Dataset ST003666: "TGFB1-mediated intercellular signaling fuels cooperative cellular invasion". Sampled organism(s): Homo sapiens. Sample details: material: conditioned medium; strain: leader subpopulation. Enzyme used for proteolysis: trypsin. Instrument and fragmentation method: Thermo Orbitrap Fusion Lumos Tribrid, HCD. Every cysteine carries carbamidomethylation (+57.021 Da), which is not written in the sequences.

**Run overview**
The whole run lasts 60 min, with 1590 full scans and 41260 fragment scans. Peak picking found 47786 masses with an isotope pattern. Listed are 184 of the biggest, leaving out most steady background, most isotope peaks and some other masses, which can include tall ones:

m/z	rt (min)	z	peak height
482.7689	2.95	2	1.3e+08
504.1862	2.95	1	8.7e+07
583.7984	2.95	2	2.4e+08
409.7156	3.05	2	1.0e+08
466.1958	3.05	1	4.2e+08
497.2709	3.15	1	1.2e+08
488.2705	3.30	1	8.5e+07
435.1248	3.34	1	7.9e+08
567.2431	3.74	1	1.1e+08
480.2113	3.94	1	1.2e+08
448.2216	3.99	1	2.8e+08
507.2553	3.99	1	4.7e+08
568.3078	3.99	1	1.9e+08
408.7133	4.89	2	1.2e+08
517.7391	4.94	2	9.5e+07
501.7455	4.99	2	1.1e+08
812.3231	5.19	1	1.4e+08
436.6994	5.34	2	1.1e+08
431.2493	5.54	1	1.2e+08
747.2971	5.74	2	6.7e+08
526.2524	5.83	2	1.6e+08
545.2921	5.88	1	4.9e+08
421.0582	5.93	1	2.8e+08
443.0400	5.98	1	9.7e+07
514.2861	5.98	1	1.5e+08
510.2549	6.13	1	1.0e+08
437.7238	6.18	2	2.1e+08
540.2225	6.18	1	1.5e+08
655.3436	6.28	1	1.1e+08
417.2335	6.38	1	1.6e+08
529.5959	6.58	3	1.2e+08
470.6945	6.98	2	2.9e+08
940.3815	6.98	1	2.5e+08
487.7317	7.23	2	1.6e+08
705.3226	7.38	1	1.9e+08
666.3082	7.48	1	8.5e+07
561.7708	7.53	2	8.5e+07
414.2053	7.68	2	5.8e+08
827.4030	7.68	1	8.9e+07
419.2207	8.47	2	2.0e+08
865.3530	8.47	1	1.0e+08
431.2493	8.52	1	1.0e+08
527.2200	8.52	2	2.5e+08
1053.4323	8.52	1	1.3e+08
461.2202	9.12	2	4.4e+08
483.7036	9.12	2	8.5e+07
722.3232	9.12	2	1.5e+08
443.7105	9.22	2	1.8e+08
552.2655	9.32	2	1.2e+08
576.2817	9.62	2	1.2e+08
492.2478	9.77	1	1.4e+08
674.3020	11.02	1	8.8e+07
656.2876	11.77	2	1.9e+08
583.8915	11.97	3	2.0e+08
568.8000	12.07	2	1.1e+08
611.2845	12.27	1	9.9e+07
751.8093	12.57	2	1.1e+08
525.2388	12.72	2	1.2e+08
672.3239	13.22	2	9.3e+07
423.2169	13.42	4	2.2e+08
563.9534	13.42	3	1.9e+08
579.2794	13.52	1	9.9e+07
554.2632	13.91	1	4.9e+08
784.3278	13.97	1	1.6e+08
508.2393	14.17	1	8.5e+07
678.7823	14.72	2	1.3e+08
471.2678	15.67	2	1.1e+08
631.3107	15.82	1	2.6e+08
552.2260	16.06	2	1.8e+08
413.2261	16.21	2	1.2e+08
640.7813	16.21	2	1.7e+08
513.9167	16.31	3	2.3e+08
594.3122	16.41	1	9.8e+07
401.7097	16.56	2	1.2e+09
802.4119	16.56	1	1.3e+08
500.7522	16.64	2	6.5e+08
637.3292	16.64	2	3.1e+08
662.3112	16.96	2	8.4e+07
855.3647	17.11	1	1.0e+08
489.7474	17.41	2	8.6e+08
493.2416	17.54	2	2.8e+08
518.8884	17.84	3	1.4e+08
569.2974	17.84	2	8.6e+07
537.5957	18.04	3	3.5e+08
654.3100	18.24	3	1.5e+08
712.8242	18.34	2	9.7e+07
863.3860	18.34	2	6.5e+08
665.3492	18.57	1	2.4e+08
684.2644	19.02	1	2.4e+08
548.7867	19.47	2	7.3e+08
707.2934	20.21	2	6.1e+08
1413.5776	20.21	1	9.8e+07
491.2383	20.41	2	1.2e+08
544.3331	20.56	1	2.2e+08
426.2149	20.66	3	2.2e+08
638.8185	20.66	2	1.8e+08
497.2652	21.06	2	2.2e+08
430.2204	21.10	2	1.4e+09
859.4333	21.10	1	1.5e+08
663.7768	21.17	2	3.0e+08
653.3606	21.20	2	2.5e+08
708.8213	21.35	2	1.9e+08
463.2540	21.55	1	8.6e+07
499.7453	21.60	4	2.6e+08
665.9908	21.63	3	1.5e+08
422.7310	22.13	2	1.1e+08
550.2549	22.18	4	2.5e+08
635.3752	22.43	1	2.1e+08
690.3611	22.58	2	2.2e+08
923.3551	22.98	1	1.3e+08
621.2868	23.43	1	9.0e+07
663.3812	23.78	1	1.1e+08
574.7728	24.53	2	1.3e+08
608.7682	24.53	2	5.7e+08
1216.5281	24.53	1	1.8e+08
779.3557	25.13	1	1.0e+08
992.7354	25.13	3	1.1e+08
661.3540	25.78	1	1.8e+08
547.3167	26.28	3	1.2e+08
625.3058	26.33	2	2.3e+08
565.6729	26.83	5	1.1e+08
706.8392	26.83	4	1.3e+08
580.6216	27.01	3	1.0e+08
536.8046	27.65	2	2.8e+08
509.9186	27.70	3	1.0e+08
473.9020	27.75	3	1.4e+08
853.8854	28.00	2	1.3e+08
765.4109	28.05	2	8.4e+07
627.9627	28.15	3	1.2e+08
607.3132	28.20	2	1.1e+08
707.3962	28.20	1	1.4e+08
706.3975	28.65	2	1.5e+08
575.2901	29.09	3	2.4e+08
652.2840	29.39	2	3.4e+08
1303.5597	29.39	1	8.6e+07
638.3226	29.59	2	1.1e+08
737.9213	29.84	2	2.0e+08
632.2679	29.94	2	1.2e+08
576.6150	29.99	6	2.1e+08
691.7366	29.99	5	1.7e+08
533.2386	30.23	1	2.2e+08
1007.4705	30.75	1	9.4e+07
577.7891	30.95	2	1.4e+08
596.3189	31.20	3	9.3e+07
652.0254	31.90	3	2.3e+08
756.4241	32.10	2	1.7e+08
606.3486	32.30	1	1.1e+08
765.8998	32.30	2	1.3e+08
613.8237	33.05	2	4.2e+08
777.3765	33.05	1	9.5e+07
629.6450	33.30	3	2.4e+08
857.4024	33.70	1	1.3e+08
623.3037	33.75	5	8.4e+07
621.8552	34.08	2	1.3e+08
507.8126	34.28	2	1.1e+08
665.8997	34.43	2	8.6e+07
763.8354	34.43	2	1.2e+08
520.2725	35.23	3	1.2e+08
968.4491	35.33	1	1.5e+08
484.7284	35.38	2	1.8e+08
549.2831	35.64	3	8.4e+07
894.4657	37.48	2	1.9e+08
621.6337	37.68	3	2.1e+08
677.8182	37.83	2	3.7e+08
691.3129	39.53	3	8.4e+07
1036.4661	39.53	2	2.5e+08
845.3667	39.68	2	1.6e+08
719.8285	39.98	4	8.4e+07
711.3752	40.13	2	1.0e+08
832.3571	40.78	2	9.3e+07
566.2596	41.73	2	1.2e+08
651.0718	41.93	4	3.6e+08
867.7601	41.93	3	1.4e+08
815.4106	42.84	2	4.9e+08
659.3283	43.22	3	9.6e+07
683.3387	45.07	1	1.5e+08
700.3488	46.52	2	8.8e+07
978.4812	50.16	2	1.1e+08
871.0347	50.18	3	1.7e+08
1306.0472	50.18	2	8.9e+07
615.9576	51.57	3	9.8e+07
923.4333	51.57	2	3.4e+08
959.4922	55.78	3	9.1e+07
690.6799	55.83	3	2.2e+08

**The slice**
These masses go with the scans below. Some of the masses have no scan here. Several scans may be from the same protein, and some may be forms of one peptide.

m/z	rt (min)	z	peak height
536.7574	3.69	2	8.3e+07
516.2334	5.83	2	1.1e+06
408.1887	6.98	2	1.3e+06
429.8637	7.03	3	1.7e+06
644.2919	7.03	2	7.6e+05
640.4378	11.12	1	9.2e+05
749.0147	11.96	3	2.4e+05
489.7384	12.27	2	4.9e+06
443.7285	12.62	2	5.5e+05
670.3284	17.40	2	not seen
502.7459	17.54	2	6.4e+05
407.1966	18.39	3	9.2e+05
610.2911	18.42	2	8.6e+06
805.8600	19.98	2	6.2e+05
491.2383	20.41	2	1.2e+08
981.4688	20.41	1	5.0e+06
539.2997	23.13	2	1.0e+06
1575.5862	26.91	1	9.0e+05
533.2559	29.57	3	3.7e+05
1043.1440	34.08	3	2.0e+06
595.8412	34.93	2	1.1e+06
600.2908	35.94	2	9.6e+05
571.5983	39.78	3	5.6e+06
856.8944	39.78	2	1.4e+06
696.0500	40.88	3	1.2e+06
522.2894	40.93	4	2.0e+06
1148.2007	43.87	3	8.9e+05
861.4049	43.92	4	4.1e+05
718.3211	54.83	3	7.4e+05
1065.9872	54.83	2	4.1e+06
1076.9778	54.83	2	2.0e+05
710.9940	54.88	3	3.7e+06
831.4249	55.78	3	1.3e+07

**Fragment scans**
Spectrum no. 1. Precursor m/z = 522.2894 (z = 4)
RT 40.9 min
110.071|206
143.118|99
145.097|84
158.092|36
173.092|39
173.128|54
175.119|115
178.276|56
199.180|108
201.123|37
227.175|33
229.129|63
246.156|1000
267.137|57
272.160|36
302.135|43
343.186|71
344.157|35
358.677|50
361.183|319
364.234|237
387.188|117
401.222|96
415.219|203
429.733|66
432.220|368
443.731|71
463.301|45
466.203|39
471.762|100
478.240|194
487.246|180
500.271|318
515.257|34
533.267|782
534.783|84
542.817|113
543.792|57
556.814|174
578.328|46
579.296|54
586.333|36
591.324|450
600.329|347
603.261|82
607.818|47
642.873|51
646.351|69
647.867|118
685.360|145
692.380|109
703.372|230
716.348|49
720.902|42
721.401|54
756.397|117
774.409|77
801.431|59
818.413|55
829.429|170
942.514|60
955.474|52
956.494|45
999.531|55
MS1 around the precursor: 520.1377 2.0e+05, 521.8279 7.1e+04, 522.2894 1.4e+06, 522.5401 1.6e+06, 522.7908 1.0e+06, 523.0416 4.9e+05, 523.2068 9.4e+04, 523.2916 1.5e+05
Likeliest peptide: ILHVDNHIGISIAGLTADAR
Assignment confidence: 0.99
Ions assigned: 110.071: immonium H | 145.097: int TA-CO | 158.092: y1-NH3 | 173.092: int TA | 173.128: int IS-CO | 175.119: y1 | 199.180: a2 | 201.123: int IS | 227.175: b2 | 229.129: y2-NH3 | 246.156: y2 | 267.137: y5++ | 272.160: int SIA | 343.186: y7-H2O++ | 344.157: y3-NH3 | 361.183: y3 | 364.234: b3 | 415.219: b7++ | 432.220: y4 | 463.301: b4 | 466.203: int HVDN | 471.762: b8++ | 500.271: b9++ | 515.257: y5-H2O | 533.267: y5 | 556.814: b10++ | 578.328: b5 | 591.324: b11-H2O++ | 600.329: b11++ | 646.351: y6 | 647.867: b12-H2O++ | 685.360: y7-H2O | 703.372: y7 | 720.902: b14++ | 721.401: b14++ M+1 | 756.397: y8-H2O | 774.409: y8 | 801.431: a7 | 829.429: b7 | 942.514: b8 | 999.531: b9

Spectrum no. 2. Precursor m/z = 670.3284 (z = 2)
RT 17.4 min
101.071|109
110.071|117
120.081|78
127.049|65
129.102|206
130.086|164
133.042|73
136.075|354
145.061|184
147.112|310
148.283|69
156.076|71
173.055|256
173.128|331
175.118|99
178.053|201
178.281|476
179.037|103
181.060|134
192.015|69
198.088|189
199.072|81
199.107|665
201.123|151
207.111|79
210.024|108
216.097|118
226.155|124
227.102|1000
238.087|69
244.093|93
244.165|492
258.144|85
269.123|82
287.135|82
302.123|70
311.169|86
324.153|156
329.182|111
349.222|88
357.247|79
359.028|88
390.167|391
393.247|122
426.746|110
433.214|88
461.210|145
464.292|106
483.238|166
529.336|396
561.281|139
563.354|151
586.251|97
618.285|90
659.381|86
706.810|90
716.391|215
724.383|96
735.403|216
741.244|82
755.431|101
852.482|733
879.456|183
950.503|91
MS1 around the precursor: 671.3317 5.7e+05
Likeliest peptide: PEYAYGSAGSLPK
Assignment confidence: 0.99
Ions assigned: 129.102: y1-H2O | 130.086: y1-NH3 | 136.075: immonium Y | 147.112: y1 | 198.088: int GSA-H2O | 199.107: a2 | 216.097: int GSA | 226.155: y2-H2O | 227.102: b2 | 244.165: y2 | 258.144: int GSL | 329.182: int AGSL | 357.247: y3 | 390.167: b3 | 461.210: b4 | 659.381: y7 | 716.391: y8 | 879.456: y9 | 950.503: y10

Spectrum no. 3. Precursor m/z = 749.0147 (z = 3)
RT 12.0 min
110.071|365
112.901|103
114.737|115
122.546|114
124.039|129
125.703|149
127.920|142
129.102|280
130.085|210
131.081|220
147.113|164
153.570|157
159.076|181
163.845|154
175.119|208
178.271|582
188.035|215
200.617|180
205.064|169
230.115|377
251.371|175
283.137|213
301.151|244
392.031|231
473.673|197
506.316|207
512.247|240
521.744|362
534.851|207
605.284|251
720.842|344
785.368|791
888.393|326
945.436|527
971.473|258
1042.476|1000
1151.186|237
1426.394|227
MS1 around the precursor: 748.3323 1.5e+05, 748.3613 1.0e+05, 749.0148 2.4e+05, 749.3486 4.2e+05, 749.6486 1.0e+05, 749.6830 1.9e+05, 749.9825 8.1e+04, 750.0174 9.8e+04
Likeliest peptide: SAAAASAAAASAASGSPGPGEGSAGGEK
Assignment confidence: 0.90
Ions assigned: 129.102: y1-H2O | 130.085: y1-NH3 | 131.081: a2 | 147.113: y1 | 159.076: b2 | 230.115: b3 | 283.137: b4-H2O | 301.151: b4 | 512.247: b7-H2O | 521.744: y12++ | 605.284: y7 | 888.393: y10 | 945.436: y11 | 1042.476: y12

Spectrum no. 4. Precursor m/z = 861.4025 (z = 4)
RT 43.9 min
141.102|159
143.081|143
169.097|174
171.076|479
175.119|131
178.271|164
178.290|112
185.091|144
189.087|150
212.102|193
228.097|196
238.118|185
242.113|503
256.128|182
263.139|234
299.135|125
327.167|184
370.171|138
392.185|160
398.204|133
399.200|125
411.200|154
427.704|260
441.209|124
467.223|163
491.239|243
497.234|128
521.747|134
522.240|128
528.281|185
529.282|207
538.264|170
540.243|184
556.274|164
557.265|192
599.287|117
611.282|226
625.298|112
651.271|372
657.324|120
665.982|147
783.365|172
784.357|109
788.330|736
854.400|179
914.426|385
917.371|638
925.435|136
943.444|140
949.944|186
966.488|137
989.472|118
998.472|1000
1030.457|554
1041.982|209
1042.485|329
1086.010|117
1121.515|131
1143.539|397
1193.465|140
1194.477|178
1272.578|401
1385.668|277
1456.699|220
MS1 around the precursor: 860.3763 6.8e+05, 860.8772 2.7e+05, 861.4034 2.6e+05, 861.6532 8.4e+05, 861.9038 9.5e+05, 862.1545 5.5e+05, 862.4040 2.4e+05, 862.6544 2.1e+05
Likeliest peptide: STAPSAAASASASAAASSPAGGGAEALELLEHCGVCR
Assignment confidence: 0.90
Ions assigned: 141.102: int AP-CO | 143.081: int AA | 169.097: int AP | 171.076: b2-H2O | 175.119: y1 | 185.091: int PS | 189.087: b2 | 238.118: int APS-H2O | 242.113: b3-H2O | 256.128: int APS | 327.167: int APSA | 398.204: int PSAAA | 411.200: int PAGGGA | 491.239: y4 | 497.234: b6-H2O | 651.271: y5 | 657.324: b8 | 665.982: y19+++ | 788.330: y6 | 914.426: y17++ | 917.371: y7 | 949.944: y18++ | 989.472: y19-H2O++ | 998.472: y19++ | 1030.457: y8 | 1041.982: y20++ | 1042.485: b13-H2O | 1143.539: y9 | 1272.578: y10 | 1385.668: y11 | 1456.699: y12

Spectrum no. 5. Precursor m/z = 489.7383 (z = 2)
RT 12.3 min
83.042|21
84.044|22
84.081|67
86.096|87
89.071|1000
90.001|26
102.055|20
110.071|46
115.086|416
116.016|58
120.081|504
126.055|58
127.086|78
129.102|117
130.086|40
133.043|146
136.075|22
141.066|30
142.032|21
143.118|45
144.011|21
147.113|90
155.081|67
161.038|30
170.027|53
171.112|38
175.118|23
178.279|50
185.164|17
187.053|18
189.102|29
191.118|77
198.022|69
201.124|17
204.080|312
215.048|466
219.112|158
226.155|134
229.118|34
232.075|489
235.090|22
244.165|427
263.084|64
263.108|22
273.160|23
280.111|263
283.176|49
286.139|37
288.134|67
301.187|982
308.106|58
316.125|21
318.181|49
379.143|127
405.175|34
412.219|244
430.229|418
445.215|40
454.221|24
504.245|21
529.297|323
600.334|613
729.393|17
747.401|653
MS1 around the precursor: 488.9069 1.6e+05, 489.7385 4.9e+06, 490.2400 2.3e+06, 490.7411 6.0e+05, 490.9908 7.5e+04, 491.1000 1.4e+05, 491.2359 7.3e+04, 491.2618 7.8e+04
Likeliest peptide: ACFAVEGPK
Assignment confidence: 0.99
Ions assigned: 84.044: immonium E-H2O | 84.081: immonium K-NH3 | 102.055: immonium E | 120.081: immonium F | 127.086: int GP-CO | 129.102: y1-H2O | 130.086: y1-NH3 | 133.043: immonium C(cam) | 143.118: int AV-CO | 147.113: y1 | 155.081: int GP | 171.112: int AV | 191.118: int FA-CO | 201.124: int VE-CO | 204.080: a2 | 219.112: int FA | 226.155: y2-H2O | 229.118: int VE | 232.075: b2 | 244.165: y2 | 280.111: int CF-CO | 283.176: y3-H2O | 286.139: int VEG | 301.187: y3 | 308.106: int CF | 318.181: int FAV | 379.143: b3 | 412.219: y4-H2O | 430.229: y4 | 445.215: y8-H2O++ | 454.221: y8++ | 529.297: y5 | 600.334: y6 | 729.393: y7-H2O | 747.401: y7

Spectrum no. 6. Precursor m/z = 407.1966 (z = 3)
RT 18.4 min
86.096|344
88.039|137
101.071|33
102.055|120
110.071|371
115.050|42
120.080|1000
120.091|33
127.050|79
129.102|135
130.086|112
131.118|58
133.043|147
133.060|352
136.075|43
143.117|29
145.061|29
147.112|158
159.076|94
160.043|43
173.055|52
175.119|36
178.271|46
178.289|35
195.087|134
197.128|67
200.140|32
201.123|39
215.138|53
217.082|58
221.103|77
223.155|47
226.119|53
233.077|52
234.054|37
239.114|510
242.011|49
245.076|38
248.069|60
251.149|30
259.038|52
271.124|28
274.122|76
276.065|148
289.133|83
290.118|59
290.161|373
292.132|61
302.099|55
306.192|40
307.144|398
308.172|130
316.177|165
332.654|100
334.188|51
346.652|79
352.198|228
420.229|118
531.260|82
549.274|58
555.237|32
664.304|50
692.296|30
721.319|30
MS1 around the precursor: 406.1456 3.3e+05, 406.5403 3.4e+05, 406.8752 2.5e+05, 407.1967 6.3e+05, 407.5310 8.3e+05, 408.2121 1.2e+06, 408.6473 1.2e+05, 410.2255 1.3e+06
Likeliest peptide: HTLFGDELCK
Assignment confidence: 0.99
Ions assigned: 86.096: immonium L/I | 88.039: immonium D | 102.055: immonium E | 110.071: immonium H | 120.080: immonium F | 129.102: y1-H2O | 130.086: y1-NH3 | 133.043: immonium C(cam) | 145.061: int GD-CO | 147.112: y1 | 173.055: int GD | 197.128: int TL-H2O | 215.138: int TL | 217.082: int DE-CO | 221.103: b2-H2O | 239.114: b2 | 245.076: int DE | 274.122: int LC | 289.133: y2-H2O | 290.118: y2-NH3 | 302.099: int GDE | 307.144: y2 | 332.654: y5++ | 334.188: b3-H2O | 352.198: b3 | 420.229: y3 | 531.260: y4-H2O | 549.274: y4 | 664.304: y5 | 721.319: y6

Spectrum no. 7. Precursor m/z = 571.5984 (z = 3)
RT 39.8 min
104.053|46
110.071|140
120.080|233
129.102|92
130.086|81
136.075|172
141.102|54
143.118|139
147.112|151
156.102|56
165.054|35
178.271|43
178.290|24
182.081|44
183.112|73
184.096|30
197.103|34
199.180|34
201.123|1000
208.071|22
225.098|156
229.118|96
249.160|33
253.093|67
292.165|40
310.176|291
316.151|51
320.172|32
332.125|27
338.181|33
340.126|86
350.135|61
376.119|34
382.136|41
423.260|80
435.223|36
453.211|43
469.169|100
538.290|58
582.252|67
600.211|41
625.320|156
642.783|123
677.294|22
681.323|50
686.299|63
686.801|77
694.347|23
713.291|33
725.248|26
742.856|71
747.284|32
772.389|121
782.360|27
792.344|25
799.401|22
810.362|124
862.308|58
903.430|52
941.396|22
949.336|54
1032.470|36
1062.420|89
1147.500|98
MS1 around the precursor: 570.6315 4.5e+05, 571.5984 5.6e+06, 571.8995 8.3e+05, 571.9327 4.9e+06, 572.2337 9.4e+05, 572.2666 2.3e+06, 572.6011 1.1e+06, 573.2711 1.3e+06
Likeliest peptide: DLISHDEMFSDIYK
Assignment confidence: 0.99
Ions assigned: 104.053: immonium M | 110.071: immonium H | 120.080: immonium F | 129.102: y1-H2O | 130.086: y1-NH3 | 136.075: immonium Y | 147.112: y1 | 197.103: int SH-CO | 201.123: a2 | 225.098: int SH | 229.118: b2 | 253.093: int HD | 292.165: y2-H2O | 310.176: y2 | 316.151: int SDI | 320.172: int ISH-H2O | 332.125: int FSD-H2O | 338.181: int ISH | 340.126: int SHD | 350.135: int FSD | 376.119: int DEM | 382.136: int HDE | 423.260: y3 | 453.211: int ISHD | 469.169: int SHDE | 538.290: y4 | 625.320: y5 | 642.783: y10++ | 677.294: y11-H2O++ | 681.323: b6 | 686.299: y11++ | 686.801: y11++ M+1 | 772.389: y6 | 810.362: b7 | 903.430: y7 | 941.396: b8 | 1032.470: y8 | 1147.500: y9

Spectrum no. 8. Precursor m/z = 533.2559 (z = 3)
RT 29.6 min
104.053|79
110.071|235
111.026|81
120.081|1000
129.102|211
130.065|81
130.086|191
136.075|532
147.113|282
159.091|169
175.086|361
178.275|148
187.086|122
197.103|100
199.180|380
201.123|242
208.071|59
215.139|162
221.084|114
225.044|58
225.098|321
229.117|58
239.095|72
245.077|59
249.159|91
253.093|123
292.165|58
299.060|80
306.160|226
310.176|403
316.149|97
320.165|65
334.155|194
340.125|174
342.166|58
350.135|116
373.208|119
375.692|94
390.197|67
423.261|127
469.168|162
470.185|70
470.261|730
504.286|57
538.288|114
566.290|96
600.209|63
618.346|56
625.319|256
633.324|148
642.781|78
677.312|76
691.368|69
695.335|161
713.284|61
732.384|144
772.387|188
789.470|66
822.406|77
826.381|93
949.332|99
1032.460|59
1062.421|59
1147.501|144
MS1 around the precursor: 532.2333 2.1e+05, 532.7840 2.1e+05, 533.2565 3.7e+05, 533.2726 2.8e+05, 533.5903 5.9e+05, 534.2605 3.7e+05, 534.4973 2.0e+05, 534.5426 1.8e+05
Compared with scan 7, the neutral mass is about 115.03 Da lighter. Recurring here: that scan's y2, y3, y4, y5, y6, y8, y9 and y10++. Moved by the same mass: that scan's b6 to 566.290 (b5 here), b7 to 695.335 (b6 here), b8 to 826.381 (b7 here).
Likeliest peptide: LISHDEMFSDIYK
Assignment confidence: 0.99
Ions assigned: 104.053: immonium M | 110.071: immonium H | 120.081: immonium F | 129.102: y1-H2O | 130.086: y1-NH3 | 136.075: immonium Y | 147.113: y1 | 197.103: int SH-CO | 199.180: a2 | 201.123: int IS | 225.098: int SH | 229.117: int DI | 245.077: int DE | 253.093: int HD | 292.165: y2-H2O | 310.176: y2 | 316.149: int SDI | 340.125: int SHD | 350.135: int FSD | 423.261: y3 | 469.168: int SHDE | 538.288: y4 | 566.290: b5 | 625.319: y5 | 642.781: y10++ | 695.335: b6 | 772.387: y6 | 826.381: b7 | 1032.460: y8 | 1147.501: y9

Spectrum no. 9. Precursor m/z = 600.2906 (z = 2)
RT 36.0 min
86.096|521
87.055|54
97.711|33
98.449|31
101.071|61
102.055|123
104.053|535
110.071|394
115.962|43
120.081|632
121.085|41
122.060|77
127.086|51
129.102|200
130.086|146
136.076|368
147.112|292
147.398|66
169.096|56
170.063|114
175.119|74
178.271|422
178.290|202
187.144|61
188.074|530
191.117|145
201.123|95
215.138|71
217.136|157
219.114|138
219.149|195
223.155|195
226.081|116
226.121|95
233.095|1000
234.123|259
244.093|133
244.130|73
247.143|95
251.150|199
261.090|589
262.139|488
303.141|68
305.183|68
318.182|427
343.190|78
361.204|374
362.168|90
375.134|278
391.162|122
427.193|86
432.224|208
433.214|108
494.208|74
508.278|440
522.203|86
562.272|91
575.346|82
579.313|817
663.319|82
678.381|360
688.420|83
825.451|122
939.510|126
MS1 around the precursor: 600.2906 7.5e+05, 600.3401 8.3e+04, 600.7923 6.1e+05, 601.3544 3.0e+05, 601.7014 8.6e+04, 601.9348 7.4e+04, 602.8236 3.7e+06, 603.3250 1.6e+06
Likeliest peptide: MENFVAFVDK
Assignment confidence: 0.99
Ions assigned: 87.055: immonium N | 102.055: immonium E | 104.053: immonium M | 120.081: immonium F | 121.085: immonium F M+1 | 129.102: y1-H2O | 130.086: y1-NH3 | 147.112: y1 | 191.117: int AF-CO | 219.114: int AF | 219.149: int FV-CO | 226.081: int EN-H2O | 233.095: a2 | 244.093: int EN | 244.130: y2-H2O | 247.143: int FV | 261.090: b2 | 262.139: y2 | 318.182: int FVA | 361.204: y3 | 362.168: int FVD | 375.134: b3 | 391.162: int ENF | 432.224: int NFVA | 494.208: a4 | 508.278: y4 | 522.203: b4 | 579.313: y5 | 678.381: y6 | 825.451: y7

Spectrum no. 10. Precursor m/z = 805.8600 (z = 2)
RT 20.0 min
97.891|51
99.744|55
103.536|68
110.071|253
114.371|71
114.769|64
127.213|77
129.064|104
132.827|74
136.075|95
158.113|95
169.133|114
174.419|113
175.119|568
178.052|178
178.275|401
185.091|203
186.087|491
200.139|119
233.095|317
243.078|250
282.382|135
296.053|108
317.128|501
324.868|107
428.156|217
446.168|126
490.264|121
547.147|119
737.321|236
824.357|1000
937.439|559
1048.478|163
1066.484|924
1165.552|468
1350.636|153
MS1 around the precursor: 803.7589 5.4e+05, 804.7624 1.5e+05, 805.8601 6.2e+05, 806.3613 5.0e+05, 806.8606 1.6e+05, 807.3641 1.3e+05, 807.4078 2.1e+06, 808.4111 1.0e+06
Likeliest peptide: EMGQVEISSCTVDR
Assignment confidence: 0.99
Ions assigned: 175.119: y1 | 186.087: int GQ | 233.095: a2 | 243.078: b2-H2O | 317.128: int MGQ | 428.156: b4-H2O | 446.168: b4 | 490.264: y4 | 737.321: y6 | 824.357: y7 | 937.439: y8 | 1048.478: y9-H2O | 1066.484: y9 | 1165.552: y10 | 1350.636: y12

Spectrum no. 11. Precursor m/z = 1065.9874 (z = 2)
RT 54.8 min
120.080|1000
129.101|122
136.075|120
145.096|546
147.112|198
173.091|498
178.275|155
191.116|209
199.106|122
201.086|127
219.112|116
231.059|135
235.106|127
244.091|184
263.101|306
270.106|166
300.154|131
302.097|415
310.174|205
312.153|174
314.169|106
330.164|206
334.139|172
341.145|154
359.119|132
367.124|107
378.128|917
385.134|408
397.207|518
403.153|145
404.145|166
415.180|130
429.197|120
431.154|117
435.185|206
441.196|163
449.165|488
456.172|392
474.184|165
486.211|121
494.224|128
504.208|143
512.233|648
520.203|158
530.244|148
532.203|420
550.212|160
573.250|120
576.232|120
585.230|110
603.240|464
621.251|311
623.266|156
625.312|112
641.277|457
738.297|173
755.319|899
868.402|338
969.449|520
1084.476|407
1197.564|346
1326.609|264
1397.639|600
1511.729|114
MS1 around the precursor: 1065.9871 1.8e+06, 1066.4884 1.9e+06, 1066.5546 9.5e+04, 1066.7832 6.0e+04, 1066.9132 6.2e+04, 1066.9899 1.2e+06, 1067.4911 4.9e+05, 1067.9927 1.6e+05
Likeliest peptide: TAFDDAIAELDTLNEDSYK
Assignment confidence: 0.99
Ions assigned: 120.080: immonium F | 129.101: y1-H2O | 136.075: immonium Y | 145.096: a2 | 147.112: y1 | 173.091: b2 | 191.116: int AF-CO | 201.086: int AE | 219.112: int AF | 231.059: int DD | 235.106: int FD-CO | 244.091: int NE | 263.101: int FD | 300.154: int DAI | 302.097: int DDA | 310.174: y2 | 312.153: int LDT-H2O | 314.169: int IAE | 330.164: int LDT | 334.139: int AFD | 359.119: int NED | 378.128: int FDD | 397.207: y3 | 415.180: int DDAI | 429.197: int AELD | 435.185: b4 | 449.165: int AFDD | 494.224: y4-H2O | 512.233: y4 | 532.203: b5-H2O | 550.212: b5 | 603.240: b6-H2O | 621.251: b6 | 623.266: y5-H2O | 641.277: y5 | 738.297: y6-NH3 | 755.319: y6 | 868.402: y7 | 969.449: y8 | 1084.476: y9 | 1197.564: y10 | 1326.609: y11 | 1397.639: y12

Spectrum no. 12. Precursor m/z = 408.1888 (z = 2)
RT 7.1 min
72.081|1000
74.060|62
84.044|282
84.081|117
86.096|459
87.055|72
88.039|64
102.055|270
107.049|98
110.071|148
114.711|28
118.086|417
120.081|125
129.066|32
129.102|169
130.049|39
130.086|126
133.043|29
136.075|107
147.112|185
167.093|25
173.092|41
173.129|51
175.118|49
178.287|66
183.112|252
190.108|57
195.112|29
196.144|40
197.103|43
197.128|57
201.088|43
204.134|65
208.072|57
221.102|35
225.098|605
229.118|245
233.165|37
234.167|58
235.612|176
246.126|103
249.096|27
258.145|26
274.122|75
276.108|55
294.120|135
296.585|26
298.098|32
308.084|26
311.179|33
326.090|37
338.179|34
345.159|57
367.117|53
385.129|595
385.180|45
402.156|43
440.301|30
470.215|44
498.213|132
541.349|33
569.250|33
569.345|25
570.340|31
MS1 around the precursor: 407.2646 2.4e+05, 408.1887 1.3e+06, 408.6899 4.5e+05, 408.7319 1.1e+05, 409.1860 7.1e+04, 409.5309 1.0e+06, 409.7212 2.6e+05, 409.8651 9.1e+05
Likeliest peptide: SHCIAEV
Assignment confidence: 0.90
Ions assigned: 72.081: immonium V | 84.044: immonium E-H2O | 86.096: immonium L/I | 102.055: immonium E | 110.071: immonium H | 118.086: y1 | 133.043: immonium C(cam) | 173.092: int AE-CO | 197.103: a2 | 201.088: int AE | 225.098: b2 | 229.118: y2-H2O | 246.126: int CI-CO | 274.122: int CI | 298.098: int HC | 345.159: int CIA | 367.117: b3-H2O | 385.129: b3 | 470.215: a4 | 498.213: b4 | 569.250: b5

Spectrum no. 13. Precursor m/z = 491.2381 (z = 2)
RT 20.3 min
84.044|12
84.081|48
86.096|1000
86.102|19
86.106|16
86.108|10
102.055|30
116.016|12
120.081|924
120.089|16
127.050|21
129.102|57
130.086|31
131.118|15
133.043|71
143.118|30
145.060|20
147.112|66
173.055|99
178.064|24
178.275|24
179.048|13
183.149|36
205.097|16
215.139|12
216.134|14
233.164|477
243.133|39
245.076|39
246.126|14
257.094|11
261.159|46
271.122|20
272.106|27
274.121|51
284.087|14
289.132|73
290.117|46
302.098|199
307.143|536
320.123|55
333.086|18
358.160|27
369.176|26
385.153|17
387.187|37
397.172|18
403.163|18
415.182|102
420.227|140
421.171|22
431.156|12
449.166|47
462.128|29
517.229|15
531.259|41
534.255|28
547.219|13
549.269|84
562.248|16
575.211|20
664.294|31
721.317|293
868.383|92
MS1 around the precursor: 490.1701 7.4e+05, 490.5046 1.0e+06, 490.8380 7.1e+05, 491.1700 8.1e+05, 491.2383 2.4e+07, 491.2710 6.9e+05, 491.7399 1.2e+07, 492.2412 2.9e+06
Relative to scan 6, this peptide measures about 238.11 Da lighter. The peaks in common include scan 6's y1, y2, y3, y4, y5 and y6.
Likeliest peptide: LFGDELCK
Assignment confidence: 0.99
Ions assigned: 84.044: immonium E-H2O | 84.081: immonium K-NH3 | 86.096: immonium L/I | 102.055: immonium E | 120.081: immonium F | 129.102: y1-H2O | 130.086: y1-NH3 | 133.043: immonium C(cam) | 145.060: int GD-CO | 147.112: y1 | 173.055: int GD | 205.097: int FG | 215.139: int EL-CO | 233.164: a2 | 243.133: int EL | 245.076: int DE | 246.126: int LC-CO | 261.159: b2 | 274.121: int LC | 284.087: int GDE-H2O | 289.132: y2-H2O | 290.117: y2-NH3 | 302.098: int GDE | 307.143: y2 | 320.123: int FGD | 358.160: int DEL | 385.153: int ELC-H2O | 403.163: int ELC | 415.182: int GDEL | 420.227: y3 | 449.166: int FGDE | 531.259: y4-H2O | 534.255: a5 | 549.269: y4 | 562.248: b5 | 664.294: y5 | 721.317: y6 | 868.383: y7

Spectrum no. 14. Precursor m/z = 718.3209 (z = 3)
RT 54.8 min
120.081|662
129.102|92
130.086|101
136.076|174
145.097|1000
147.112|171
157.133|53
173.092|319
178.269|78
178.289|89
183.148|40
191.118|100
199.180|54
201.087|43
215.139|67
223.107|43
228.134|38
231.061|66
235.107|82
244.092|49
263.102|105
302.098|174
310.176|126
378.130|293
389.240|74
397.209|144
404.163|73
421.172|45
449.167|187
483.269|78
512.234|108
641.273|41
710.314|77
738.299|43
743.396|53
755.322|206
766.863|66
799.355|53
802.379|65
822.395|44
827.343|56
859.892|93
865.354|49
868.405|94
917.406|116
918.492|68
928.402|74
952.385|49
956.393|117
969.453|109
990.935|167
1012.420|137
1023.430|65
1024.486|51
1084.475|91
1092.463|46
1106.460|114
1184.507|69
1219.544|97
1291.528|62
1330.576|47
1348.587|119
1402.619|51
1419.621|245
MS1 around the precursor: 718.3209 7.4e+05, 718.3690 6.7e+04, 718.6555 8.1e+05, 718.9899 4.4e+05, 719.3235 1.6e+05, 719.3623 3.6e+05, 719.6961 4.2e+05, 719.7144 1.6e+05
Relative to scan 11, this peptide measures about 21.98 Da heavier. The peaks in common include that scan's y1, y2, y3, y4, y5, y6, y7 and y8. Shifted by that mass: scan 11's y9 to 1106.460, y10 to 1219.544, y11 to 1348.587, y12 to 1419.621.
Likeliest peptide: TAFDDAIAELDTLNEDSYK and a sodium ion in place of a proton (+21.982 Da), position not fixed by the fragments
Assignment confidence: 0.90
Ions assigned: 120.081: immonium F | 129.102: y1-H2O | 130.086: y1-NH3 | 136.076: immonium Y | 145.097: a2 | 147.112: y1 | 173.092: b2 | 201.087: int AE | 215.139: int TL | 228.134: int LN | 231.061: int DD | 235.107: int FD-CO | 244.092: int NE | 263.102: int FD | 302.098: int DDA | 310.176: y2 | 378.130: int FDD | 397.209: y3 | 449.167: int AFDD | 512.234: y4 | 641.273: y5 | 710.314: y12++ | 738.299: y6-NH3 | 755.322: y6 | 766.863: y13++ | 802.379: y14++ | 859.892: y15++ | 868.405: y7 | 917.406: y16++ | 969.453: y8 | 990.935: y17++ | 1106.460: y9 | 1184.507: b11 | 1219.544: y10 | 1330.576: y11-H2O | 1348.587: y11 | 1419.621: y12

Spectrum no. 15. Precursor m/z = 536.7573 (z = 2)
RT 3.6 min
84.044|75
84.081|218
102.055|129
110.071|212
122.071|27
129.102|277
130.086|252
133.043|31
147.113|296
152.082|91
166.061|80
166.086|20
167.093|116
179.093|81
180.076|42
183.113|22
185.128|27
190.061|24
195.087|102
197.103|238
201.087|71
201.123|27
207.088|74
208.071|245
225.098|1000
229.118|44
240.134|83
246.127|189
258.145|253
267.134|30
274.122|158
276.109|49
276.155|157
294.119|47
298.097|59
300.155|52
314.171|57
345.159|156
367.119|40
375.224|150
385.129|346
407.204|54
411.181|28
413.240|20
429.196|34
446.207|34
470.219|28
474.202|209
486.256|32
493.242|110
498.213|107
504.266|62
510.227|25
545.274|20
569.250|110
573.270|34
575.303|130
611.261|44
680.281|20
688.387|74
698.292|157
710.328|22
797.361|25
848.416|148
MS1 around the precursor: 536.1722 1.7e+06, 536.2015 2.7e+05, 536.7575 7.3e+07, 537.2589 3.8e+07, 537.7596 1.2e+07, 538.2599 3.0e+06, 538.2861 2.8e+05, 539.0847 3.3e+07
Compared with scan 12, the neutral mass is about 257.14 Da heavier. Recurring here: that scan's b2, b3, b4 and b5. Shifted by that mass: scan 12's y1 to 375.224 (y3 here).
Likeliest peptide: SHCIAEVEK
Assignment confidence: 0.99
Ions assigned: 84.044: immonium E-H2O | 84.081: immonium K-NH3 | 102.055: immonium E | 110.071: immonium H | 129.102: y1-H2O | 130.086: y1-NH3 | 133.043: immonium C(cam) | 147.113: y1 | 185.128: int IA | 197.103: a2 | 201.087: int AE | 201.123: int EV-CO | 207.088: b2-H2O | 225.098: b2 | 229.118: int EV | 246.127: int CI-CO | 258.145: y2-H2O | 274.122: int CI | 276.155: y2 | 298.097: int HC | 300.155: int AEV | 314.171: int IAE | 345.159: int CIA | 367.119: b3-H2O | 375.224: y3 | 385.129: b3 | 411.181: int HCI | 413.240: int IAEV | 429.196: int AEVE | 470.219: a4 | 474.202: int CIAE | 486.256: y4-H2O | 493.242: y8++ | 498.213: b4 | 504.266: y4 | 569.250: b5 | 575.303: y5 | 680.281: b6-H2O | 688.387: y6 | 698.292: b6 | 797.361: b7 | 848.416: y7

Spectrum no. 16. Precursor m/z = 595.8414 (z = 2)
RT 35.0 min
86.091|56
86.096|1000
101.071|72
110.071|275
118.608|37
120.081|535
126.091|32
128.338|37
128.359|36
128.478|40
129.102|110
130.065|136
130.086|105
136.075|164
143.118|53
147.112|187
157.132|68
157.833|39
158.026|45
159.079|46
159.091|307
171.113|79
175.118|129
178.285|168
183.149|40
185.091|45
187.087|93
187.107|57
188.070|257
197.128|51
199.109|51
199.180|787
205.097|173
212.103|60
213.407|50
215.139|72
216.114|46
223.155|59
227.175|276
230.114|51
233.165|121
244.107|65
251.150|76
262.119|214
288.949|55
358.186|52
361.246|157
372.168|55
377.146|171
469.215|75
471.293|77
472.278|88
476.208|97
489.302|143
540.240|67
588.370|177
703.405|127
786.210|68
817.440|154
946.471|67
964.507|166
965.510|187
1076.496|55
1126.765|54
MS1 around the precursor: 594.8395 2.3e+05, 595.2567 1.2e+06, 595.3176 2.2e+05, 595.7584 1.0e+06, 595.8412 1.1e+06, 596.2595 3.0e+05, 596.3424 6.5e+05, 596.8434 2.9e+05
Likeliest peptide: LLFNDVQTLK
Assignment confidence: 0.99
Ions assigned: 86.096: immonium L/I | 101.071: immonium Q | 120.081: immonium F | 129.102: y1-H2O | 130.086: y1-NH3 | 147.112: y1 | 197.128: int TL-H2O | 199.180: a2 | 212.103: int QT-H2O | 215.139: int TL | 227.175: b2 | 230.114: int QT | 262.119: int FN | 361.246: y3 | 377.146: int FND | 471.293: y4-H2O | 472.278: y4-NH3 | 489.302: y4 | 588.370: y5 | 817.440: y7 | 964.507: y8 | 965.510: y8 M+1

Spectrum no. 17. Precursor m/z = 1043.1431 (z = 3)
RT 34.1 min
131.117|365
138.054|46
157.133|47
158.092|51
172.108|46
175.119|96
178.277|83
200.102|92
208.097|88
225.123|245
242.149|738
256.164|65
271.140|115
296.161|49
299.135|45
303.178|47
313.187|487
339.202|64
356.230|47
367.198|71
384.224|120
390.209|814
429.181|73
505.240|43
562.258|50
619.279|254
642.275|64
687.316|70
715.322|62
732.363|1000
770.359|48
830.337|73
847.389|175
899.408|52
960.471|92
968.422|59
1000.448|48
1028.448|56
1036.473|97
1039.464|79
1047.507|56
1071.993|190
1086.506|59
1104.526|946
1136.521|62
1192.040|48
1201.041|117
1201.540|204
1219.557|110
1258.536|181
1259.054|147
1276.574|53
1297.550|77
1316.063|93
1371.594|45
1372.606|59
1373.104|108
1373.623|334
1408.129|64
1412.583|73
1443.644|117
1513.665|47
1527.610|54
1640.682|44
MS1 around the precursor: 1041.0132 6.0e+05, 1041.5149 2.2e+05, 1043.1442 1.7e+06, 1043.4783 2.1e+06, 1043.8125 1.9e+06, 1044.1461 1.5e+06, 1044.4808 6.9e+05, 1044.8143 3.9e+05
Likeliest peptide: unidentified

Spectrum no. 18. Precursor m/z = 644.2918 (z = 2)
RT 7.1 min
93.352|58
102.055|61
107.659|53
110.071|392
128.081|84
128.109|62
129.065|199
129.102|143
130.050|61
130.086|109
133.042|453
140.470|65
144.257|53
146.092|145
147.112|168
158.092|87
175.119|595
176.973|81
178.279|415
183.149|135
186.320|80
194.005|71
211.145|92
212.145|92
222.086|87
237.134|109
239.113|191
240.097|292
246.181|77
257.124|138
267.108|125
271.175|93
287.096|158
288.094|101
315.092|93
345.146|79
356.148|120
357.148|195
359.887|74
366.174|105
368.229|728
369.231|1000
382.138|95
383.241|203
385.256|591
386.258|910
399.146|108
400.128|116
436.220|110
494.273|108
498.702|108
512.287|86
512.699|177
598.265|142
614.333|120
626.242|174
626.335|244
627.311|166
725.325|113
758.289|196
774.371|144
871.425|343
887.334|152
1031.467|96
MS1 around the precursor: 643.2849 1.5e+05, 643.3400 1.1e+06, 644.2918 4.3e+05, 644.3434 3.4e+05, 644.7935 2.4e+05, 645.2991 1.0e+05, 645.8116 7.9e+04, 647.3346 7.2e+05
Likeliest peptide: QQCPFDEHVK
Assignment confidence: 0.99
Ions assigned: 102.055: immonium E | 110.071: immonium H | 129.102: y1-H2O | 130.086: y1-NH3 | 133.042: immonium C(cam) | 147.112: y1 | 239.113: b2-H2O | 240.097: b2-NH3 | 246.181: y2 | 257.124: b2 | 382.138: int DEH | 383.241: y3 | 399.146: b3-H2O | 400.128: b3-NH3 | 436.220: y7++ | 494.273: y4-H2O | 512.287: y4 | 512.699: b8-H2O++ | 627.311: y5 | 725.325: int PFDEHV | 758.289: b6-H2O | 774.371: y6 | 871.425: y7 | 887.334: b7-H2O | 1031.467: y8

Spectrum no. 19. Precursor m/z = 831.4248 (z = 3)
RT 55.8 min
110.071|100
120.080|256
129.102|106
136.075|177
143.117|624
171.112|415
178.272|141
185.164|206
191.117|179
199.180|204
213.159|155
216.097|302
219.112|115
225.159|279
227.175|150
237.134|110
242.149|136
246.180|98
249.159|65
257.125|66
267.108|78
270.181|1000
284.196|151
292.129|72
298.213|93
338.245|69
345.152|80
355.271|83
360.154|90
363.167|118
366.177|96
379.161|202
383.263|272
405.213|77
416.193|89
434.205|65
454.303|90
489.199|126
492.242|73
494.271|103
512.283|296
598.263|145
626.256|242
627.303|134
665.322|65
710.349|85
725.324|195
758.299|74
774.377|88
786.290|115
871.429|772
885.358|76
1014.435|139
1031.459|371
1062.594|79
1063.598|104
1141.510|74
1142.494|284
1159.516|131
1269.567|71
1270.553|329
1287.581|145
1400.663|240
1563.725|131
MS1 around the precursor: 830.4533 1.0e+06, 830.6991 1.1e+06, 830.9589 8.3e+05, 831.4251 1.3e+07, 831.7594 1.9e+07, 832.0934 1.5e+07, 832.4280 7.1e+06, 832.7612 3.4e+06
Compared with scan 18, this peptide measures about 1204.68 Da heavier. The peaks in common include scan 18's y2, y4, y5, y6, y7 and y8.
Likeliest peptide: GLVLIAFSQYLQQCPFDEHVK
Assignment confidence: 0.99
Ions assigned: 110.071: immonium H | 120.080: immonium F | 129.102: y1-H2O | 136.075: immonium Y | 143.117: a2 | 171.112: b2 | 185.164: int LV-CO | 191.117: int AF-CO | 199.180: int LI-CO | 213.159: int LV | 216.097: int SQ | 219.112: int AF | 227.175: int LI | 237.134: int HV | 242.149: int LQ | 246.180: y2 | 257.125: int QQ | 267.108: int EH | 270.181: b3 | 292.129: int QY | 298.213: int LIA | 345.152: int FSQ-H2O | 355.271: a4 | 360.154: int PFD | 363.167: int FSQ | 366.177: int EHV | 379.161: int SQY | 383.263: b4 | 405.213: int QYL | 434.205: int AFSQ | 489.199: int PFDE | 492.242: int SQYL | 494.271: y4-H2O | 512.283: y4 | 626.256: int PFDEH | 627.303: y5 | 725.324: int PFDEHV | 774.377: y6 | 871.429: y7 | 1014.435: y8-NH3 | 1031.459: y8 | 1141.510: y9-H2O | 1142.494: y9-NH3 | 1159.516: y9 | 1269.567: y10-H2O | 1270.553: y10-NH3 | 1287.581: y10 | 1400.663: y11 | 1563.725: y12

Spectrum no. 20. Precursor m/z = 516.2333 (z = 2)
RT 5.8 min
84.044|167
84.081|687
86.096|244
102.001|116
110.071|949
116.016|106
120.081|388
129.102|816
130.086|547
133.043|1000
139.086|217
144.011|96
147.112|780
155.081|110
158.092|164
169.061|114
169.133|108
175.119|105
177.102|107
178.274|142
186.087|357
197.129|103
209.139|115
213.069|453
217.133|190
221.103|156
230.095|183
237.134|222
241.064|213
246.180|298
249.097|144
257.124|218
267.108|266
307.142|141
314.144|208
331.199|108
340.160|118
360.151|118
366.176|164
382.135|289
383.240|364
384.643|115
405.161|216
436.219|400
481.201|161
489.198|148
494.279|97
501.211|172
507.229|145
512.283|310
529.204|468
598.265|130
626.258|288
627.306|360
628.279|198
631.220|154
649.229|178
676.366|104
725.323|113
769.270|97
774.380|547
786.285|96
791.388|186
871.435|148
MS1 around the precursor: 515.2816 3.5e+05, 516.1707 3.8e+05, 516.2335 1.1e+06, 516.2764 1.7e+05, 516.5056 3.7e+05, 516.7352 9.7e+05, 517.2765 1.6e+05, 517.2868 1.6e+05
Compared with scan 18, this peptide measures about 256.12 Da lighter. Recurring here: that scan's y1, y2, y3, y4, y5, y6, y7 and y7++.
Likeliest peptide: CPFDEHVK
Assignment confidence: 0.99
Ions assigned: 84.044: immonium E-H2O | 84.081: immonium K-NH3 | 110.071: immonium H | 120.081: immonium F | 129.102: y1-H2O | 130.086: y1-NH3 | 133.043: a1 | 147.112: y1 | 209.139: int HV-CO | 230.095: a2 | 237.134: int HV | 246.180: y2 | 249.097: int EH-H2O | 267.108: int EH | 366.176: int EHV | 382.135: int DEH | 383.240: y3 | 384.643: b6-H2O++ | 405.161: b3 | 436.219: y7++ | 481.201: int DEHV | 489.198: int PFDE | 494.279: y4-H2O | 507.229: precursor-H2O++ | 512.283: y4 | 529.204: int FDEH | 626.258: int PFDEH | 627.306: y5 | 631.220: b5-H2O | 649.229: b5 | 725.323: int PFDEHV | 774.380: y6 | 786.285: b6 | 871.435: y7

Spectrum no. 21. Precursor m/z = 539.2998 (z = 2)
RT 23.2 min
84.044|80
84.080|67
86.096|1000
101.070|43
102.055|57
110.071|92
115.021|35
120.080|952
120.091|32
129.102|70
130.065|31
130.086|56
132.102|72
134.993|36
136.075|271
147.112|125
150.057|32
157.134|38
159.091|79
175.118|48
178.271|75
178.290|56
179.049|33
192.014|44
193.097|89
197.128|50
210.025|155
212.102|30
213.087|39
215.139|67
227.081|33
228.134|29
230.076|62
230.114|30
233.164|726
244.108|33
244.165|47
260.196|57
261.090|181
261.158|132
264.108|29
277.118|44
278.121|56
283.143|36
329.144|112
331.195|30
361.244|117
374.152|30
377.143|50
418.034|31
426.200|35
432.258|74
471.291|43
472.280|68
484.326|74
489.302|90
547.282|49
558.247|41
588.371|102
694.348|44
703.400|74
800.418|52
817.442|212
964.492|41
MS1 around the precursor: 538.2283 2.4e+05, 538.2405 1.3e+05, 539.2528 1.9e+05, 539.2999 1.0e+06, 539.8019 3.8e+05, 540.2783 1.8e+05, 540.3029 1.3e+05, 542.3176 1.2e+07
Compared with scan 16, the neutral mass is about 113.08 Da lighter. Recurring here: that scan's y1, y3, y4, y5 and y7.
Likeliest peptide: LFNDVQTLK
Assignment confidence: 0.99
Ions assigned: 84.044: immonium Q-NH3 | 84.080: immonium K-NH3 | 86.096: immonium L/I | 101.070: immonium Q | 120.080: immonium F | 129.102: y1-H2O | 130.086: y1-NH3 | 147.112: y1 | 197.128: int TL-H2O | 212.102: int QT-H2O | 215.139: int TL | 228.134: int VQ | 230.076: int ND | 230.114: int QT | 233.164: a2 | 260.196: y2 | 261.158: b2 | 329.144: int NDV | 361.244: y3 | 377.143: int FND | 471.291: y4-H2O | 472.280: y4-NH3 | 489.302: y4 | 588.371: y5 | 703.400: y6 | 800.418: y7-NH3 | 817.442: y7

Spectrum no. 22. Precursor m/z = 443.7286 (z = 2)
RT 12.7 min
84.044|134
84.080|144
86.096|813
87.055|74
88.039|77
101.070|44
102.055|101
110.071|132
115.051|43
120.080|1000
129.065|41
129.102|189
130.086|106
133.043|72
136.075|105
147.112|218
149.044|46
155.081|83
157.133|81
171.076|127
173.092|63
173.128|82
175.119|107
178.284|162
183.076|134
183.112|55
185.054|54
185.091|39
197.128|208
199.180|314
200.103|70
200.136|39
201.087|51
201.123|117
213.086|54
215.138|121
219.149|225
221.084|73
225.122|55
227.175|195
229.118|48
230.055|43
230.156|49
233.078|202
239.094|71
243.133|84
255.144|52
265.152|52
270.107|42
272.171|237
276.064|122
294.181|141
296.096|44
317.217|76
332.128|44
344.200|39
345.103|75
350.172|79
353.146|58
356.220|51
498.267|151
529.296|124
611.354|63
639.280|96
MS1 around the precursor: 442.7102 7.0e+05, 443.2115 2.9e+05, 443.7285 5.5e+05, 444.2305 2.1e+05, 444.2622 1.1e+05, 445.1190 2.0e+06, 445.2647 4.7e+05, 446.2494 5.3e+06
Likeliest peptide: ELDPDGLK
Assignment confidence: 0.90
Ions assigned: 84.044: immonium E-H2O | 84.080: immonium K-NH3 | 86.096: immonium L/I | 88.039: immonium D | 102.055: a1 | 129.102: y1-H2O | 130.086: y1-NH3 | 147.112: y1 | 215.138: a2 | 225.122: b2-H2O | 243.133: b2 | 265.152: y5++ | 270.107: int PDG | 317.217: y3 | 529.296: y5

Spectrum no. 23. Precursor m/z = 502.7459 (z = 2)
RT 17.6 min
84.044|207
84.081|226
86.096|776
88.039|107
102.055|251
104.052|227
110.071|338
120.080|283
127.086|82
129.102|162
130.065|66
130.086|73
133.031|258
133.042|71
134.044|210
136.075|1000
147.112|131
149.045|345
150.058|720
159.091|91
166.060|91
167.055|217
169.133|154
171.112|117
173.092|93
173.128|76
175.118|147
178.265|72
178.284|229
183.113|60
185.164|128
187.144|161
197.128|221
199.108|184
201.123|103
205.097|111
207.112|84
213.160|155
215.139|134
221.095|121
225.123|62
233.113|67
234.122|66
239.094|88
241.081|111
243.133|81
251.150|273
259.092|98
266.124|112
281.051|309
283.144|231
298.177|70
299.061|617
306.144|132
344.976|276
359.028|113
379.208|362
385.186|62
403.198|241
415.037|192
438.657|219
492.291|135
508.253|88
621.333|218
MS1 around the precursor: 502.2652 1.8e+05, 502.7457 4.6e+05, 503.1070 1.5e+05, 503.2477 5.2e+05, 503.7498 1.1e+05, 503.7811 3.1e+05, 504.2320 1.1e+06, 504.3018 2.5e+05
Likeliest peptide: IHQIEYAM
Assignment confidence: 0.99
Ions assigned: 84.044: immonium E-H2O | 86.096: immonium L/I | 102.055: immonium E | 104.052: immonium M | 110.071: immonium H | 136.075: immonium Y | 150.058: y1 | 221.095: y2 | 251.150: b2 | 379.208: b3 | 492.291: b4 | 508.253: int HQIE | 621.333: b5

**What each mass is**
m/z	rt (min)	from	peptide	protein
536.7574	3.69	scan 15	SHCIAEVEK	ALB of Bos taurus, a contaminant
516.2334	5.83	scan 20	CPFDEHVK	ALB of Bos taurus, a contaminant
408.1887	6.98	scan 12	SHCIAEV	ALB of Bos taurus, a contaminant
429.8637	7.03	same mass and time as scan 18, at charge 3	QQCPFDEHVK	ALB of Bos taurus, a contaminant
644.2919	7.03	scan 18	QQCPFDEHVK	ALB of Bos taurus, a contaminant
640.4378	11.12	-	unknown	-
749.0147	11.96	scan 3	SAAAASAAAASAASGSPGPGEGSAGGEK	TRIM28
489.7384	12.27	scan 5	ACFAVEGPK	ALB of Bos taurus, a contaminant
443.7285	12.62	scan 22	ELDPDGLK	OS9
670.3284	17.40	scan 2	PEYAYGSAGSLPK	FKBP5
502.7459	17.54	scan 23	IHQIEYAM	PSMA1
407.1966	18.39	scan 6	HTLFGDELCK	ALB of Bos taurus, a contaminant
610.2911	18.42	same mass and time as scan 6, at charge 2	HTLFGDELCK	ALB of Bos taurus, a contaminant
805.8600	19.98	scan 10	EMGQVEISSCTVDR	TNFRSF1A
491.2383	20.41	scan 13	LFGDELCK	ALB of Bos taurus, a contaminant
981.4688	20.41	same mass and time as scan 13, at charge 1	LFGDELCK	ALB of Bos taurus, a contaminant
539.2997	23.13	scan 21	LFNDVQTLK	PLEC
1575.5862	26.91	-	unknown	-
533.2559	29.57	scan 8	LISHDEMFSDIYK	TPT1
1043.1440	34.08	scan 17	unknown	-
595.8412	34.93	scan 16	LLFNDVQTLK	PLEC
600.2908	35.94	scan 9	MENFVAFVDK	ALB of Bos taurus, a contaminant
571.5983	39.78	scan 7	DLISHDEMFSDIYK	TPT1
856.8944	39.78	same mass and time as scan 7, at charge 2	DLISHDEMFSDIYK	TPT1
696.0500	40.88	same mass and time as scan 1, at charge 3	ILHVDNHIGISIAGLTADAR	PSMA1
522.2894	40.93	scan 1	ILHVDNHIGISIAGLTADAR	PSMA1
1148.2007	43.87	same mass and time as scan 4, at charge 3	STAPSAAASASASAAASSPAGGGAEALELLEHCGVCR	TRIM28
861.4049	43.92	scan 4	STAPSAAASASASAAASSPAGGGAEALELLEHCGVCR	TRIM28
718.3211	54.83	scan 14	TAFDDAIAELDTLNEDSYK, carrying a sodium ion in place of a proton (+21.982 Da) at an undetermined site	YWHAG
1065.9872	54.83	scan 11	TAFDDAIAELDTLNEDSYK	YWHAG
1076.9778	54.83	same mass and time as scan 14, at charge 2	TAFDDAIAELDTLNEDSYK + a sodium ion in place of a proton (+21.982 Da) (site open)	YWHAG
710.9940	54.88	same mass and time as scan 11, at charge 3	TAFDDAIAELDTLNEDSYK	YWHAG
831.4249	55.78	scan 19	GLVLIAFSQYLQQCPFDEHVK	ALB of Bos taurus, a contaminant

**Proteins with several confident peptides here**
- Scans 1 and 23: 2 peptides of Proteasome subunit alpha type-1 (PSMA1, P25786). These scans cover residues 19-26 and 63-82 of its 263 residues.
- Scans 3 and 4: 2 peptides of Transcription intermediary factor 1-beta (TRIM28, Q13263). These scans cover residues 4-31 and 33-69 of its 835 residues.
- Scans 5, 6, 9, 12, 13, 15, 18, 19 and 20: 9 peptides of Albumin (ALB, P02769, Bos taurus), a common contaminant. These scans cover residues 45-65, 91-100, 310-318, 571-580 and 589-597 of its 607 residues.
- Scans 7 and 8: 2 peptides of Translationally-controlled tumor protein (TPT1, P13693). These scans cover residues 6-19 of its 172 residues.
- Scans 16 and 21: 2 peptides of Plectin (PLEC, Q15149). These scans cover residues 588-597 of its 4684 residues.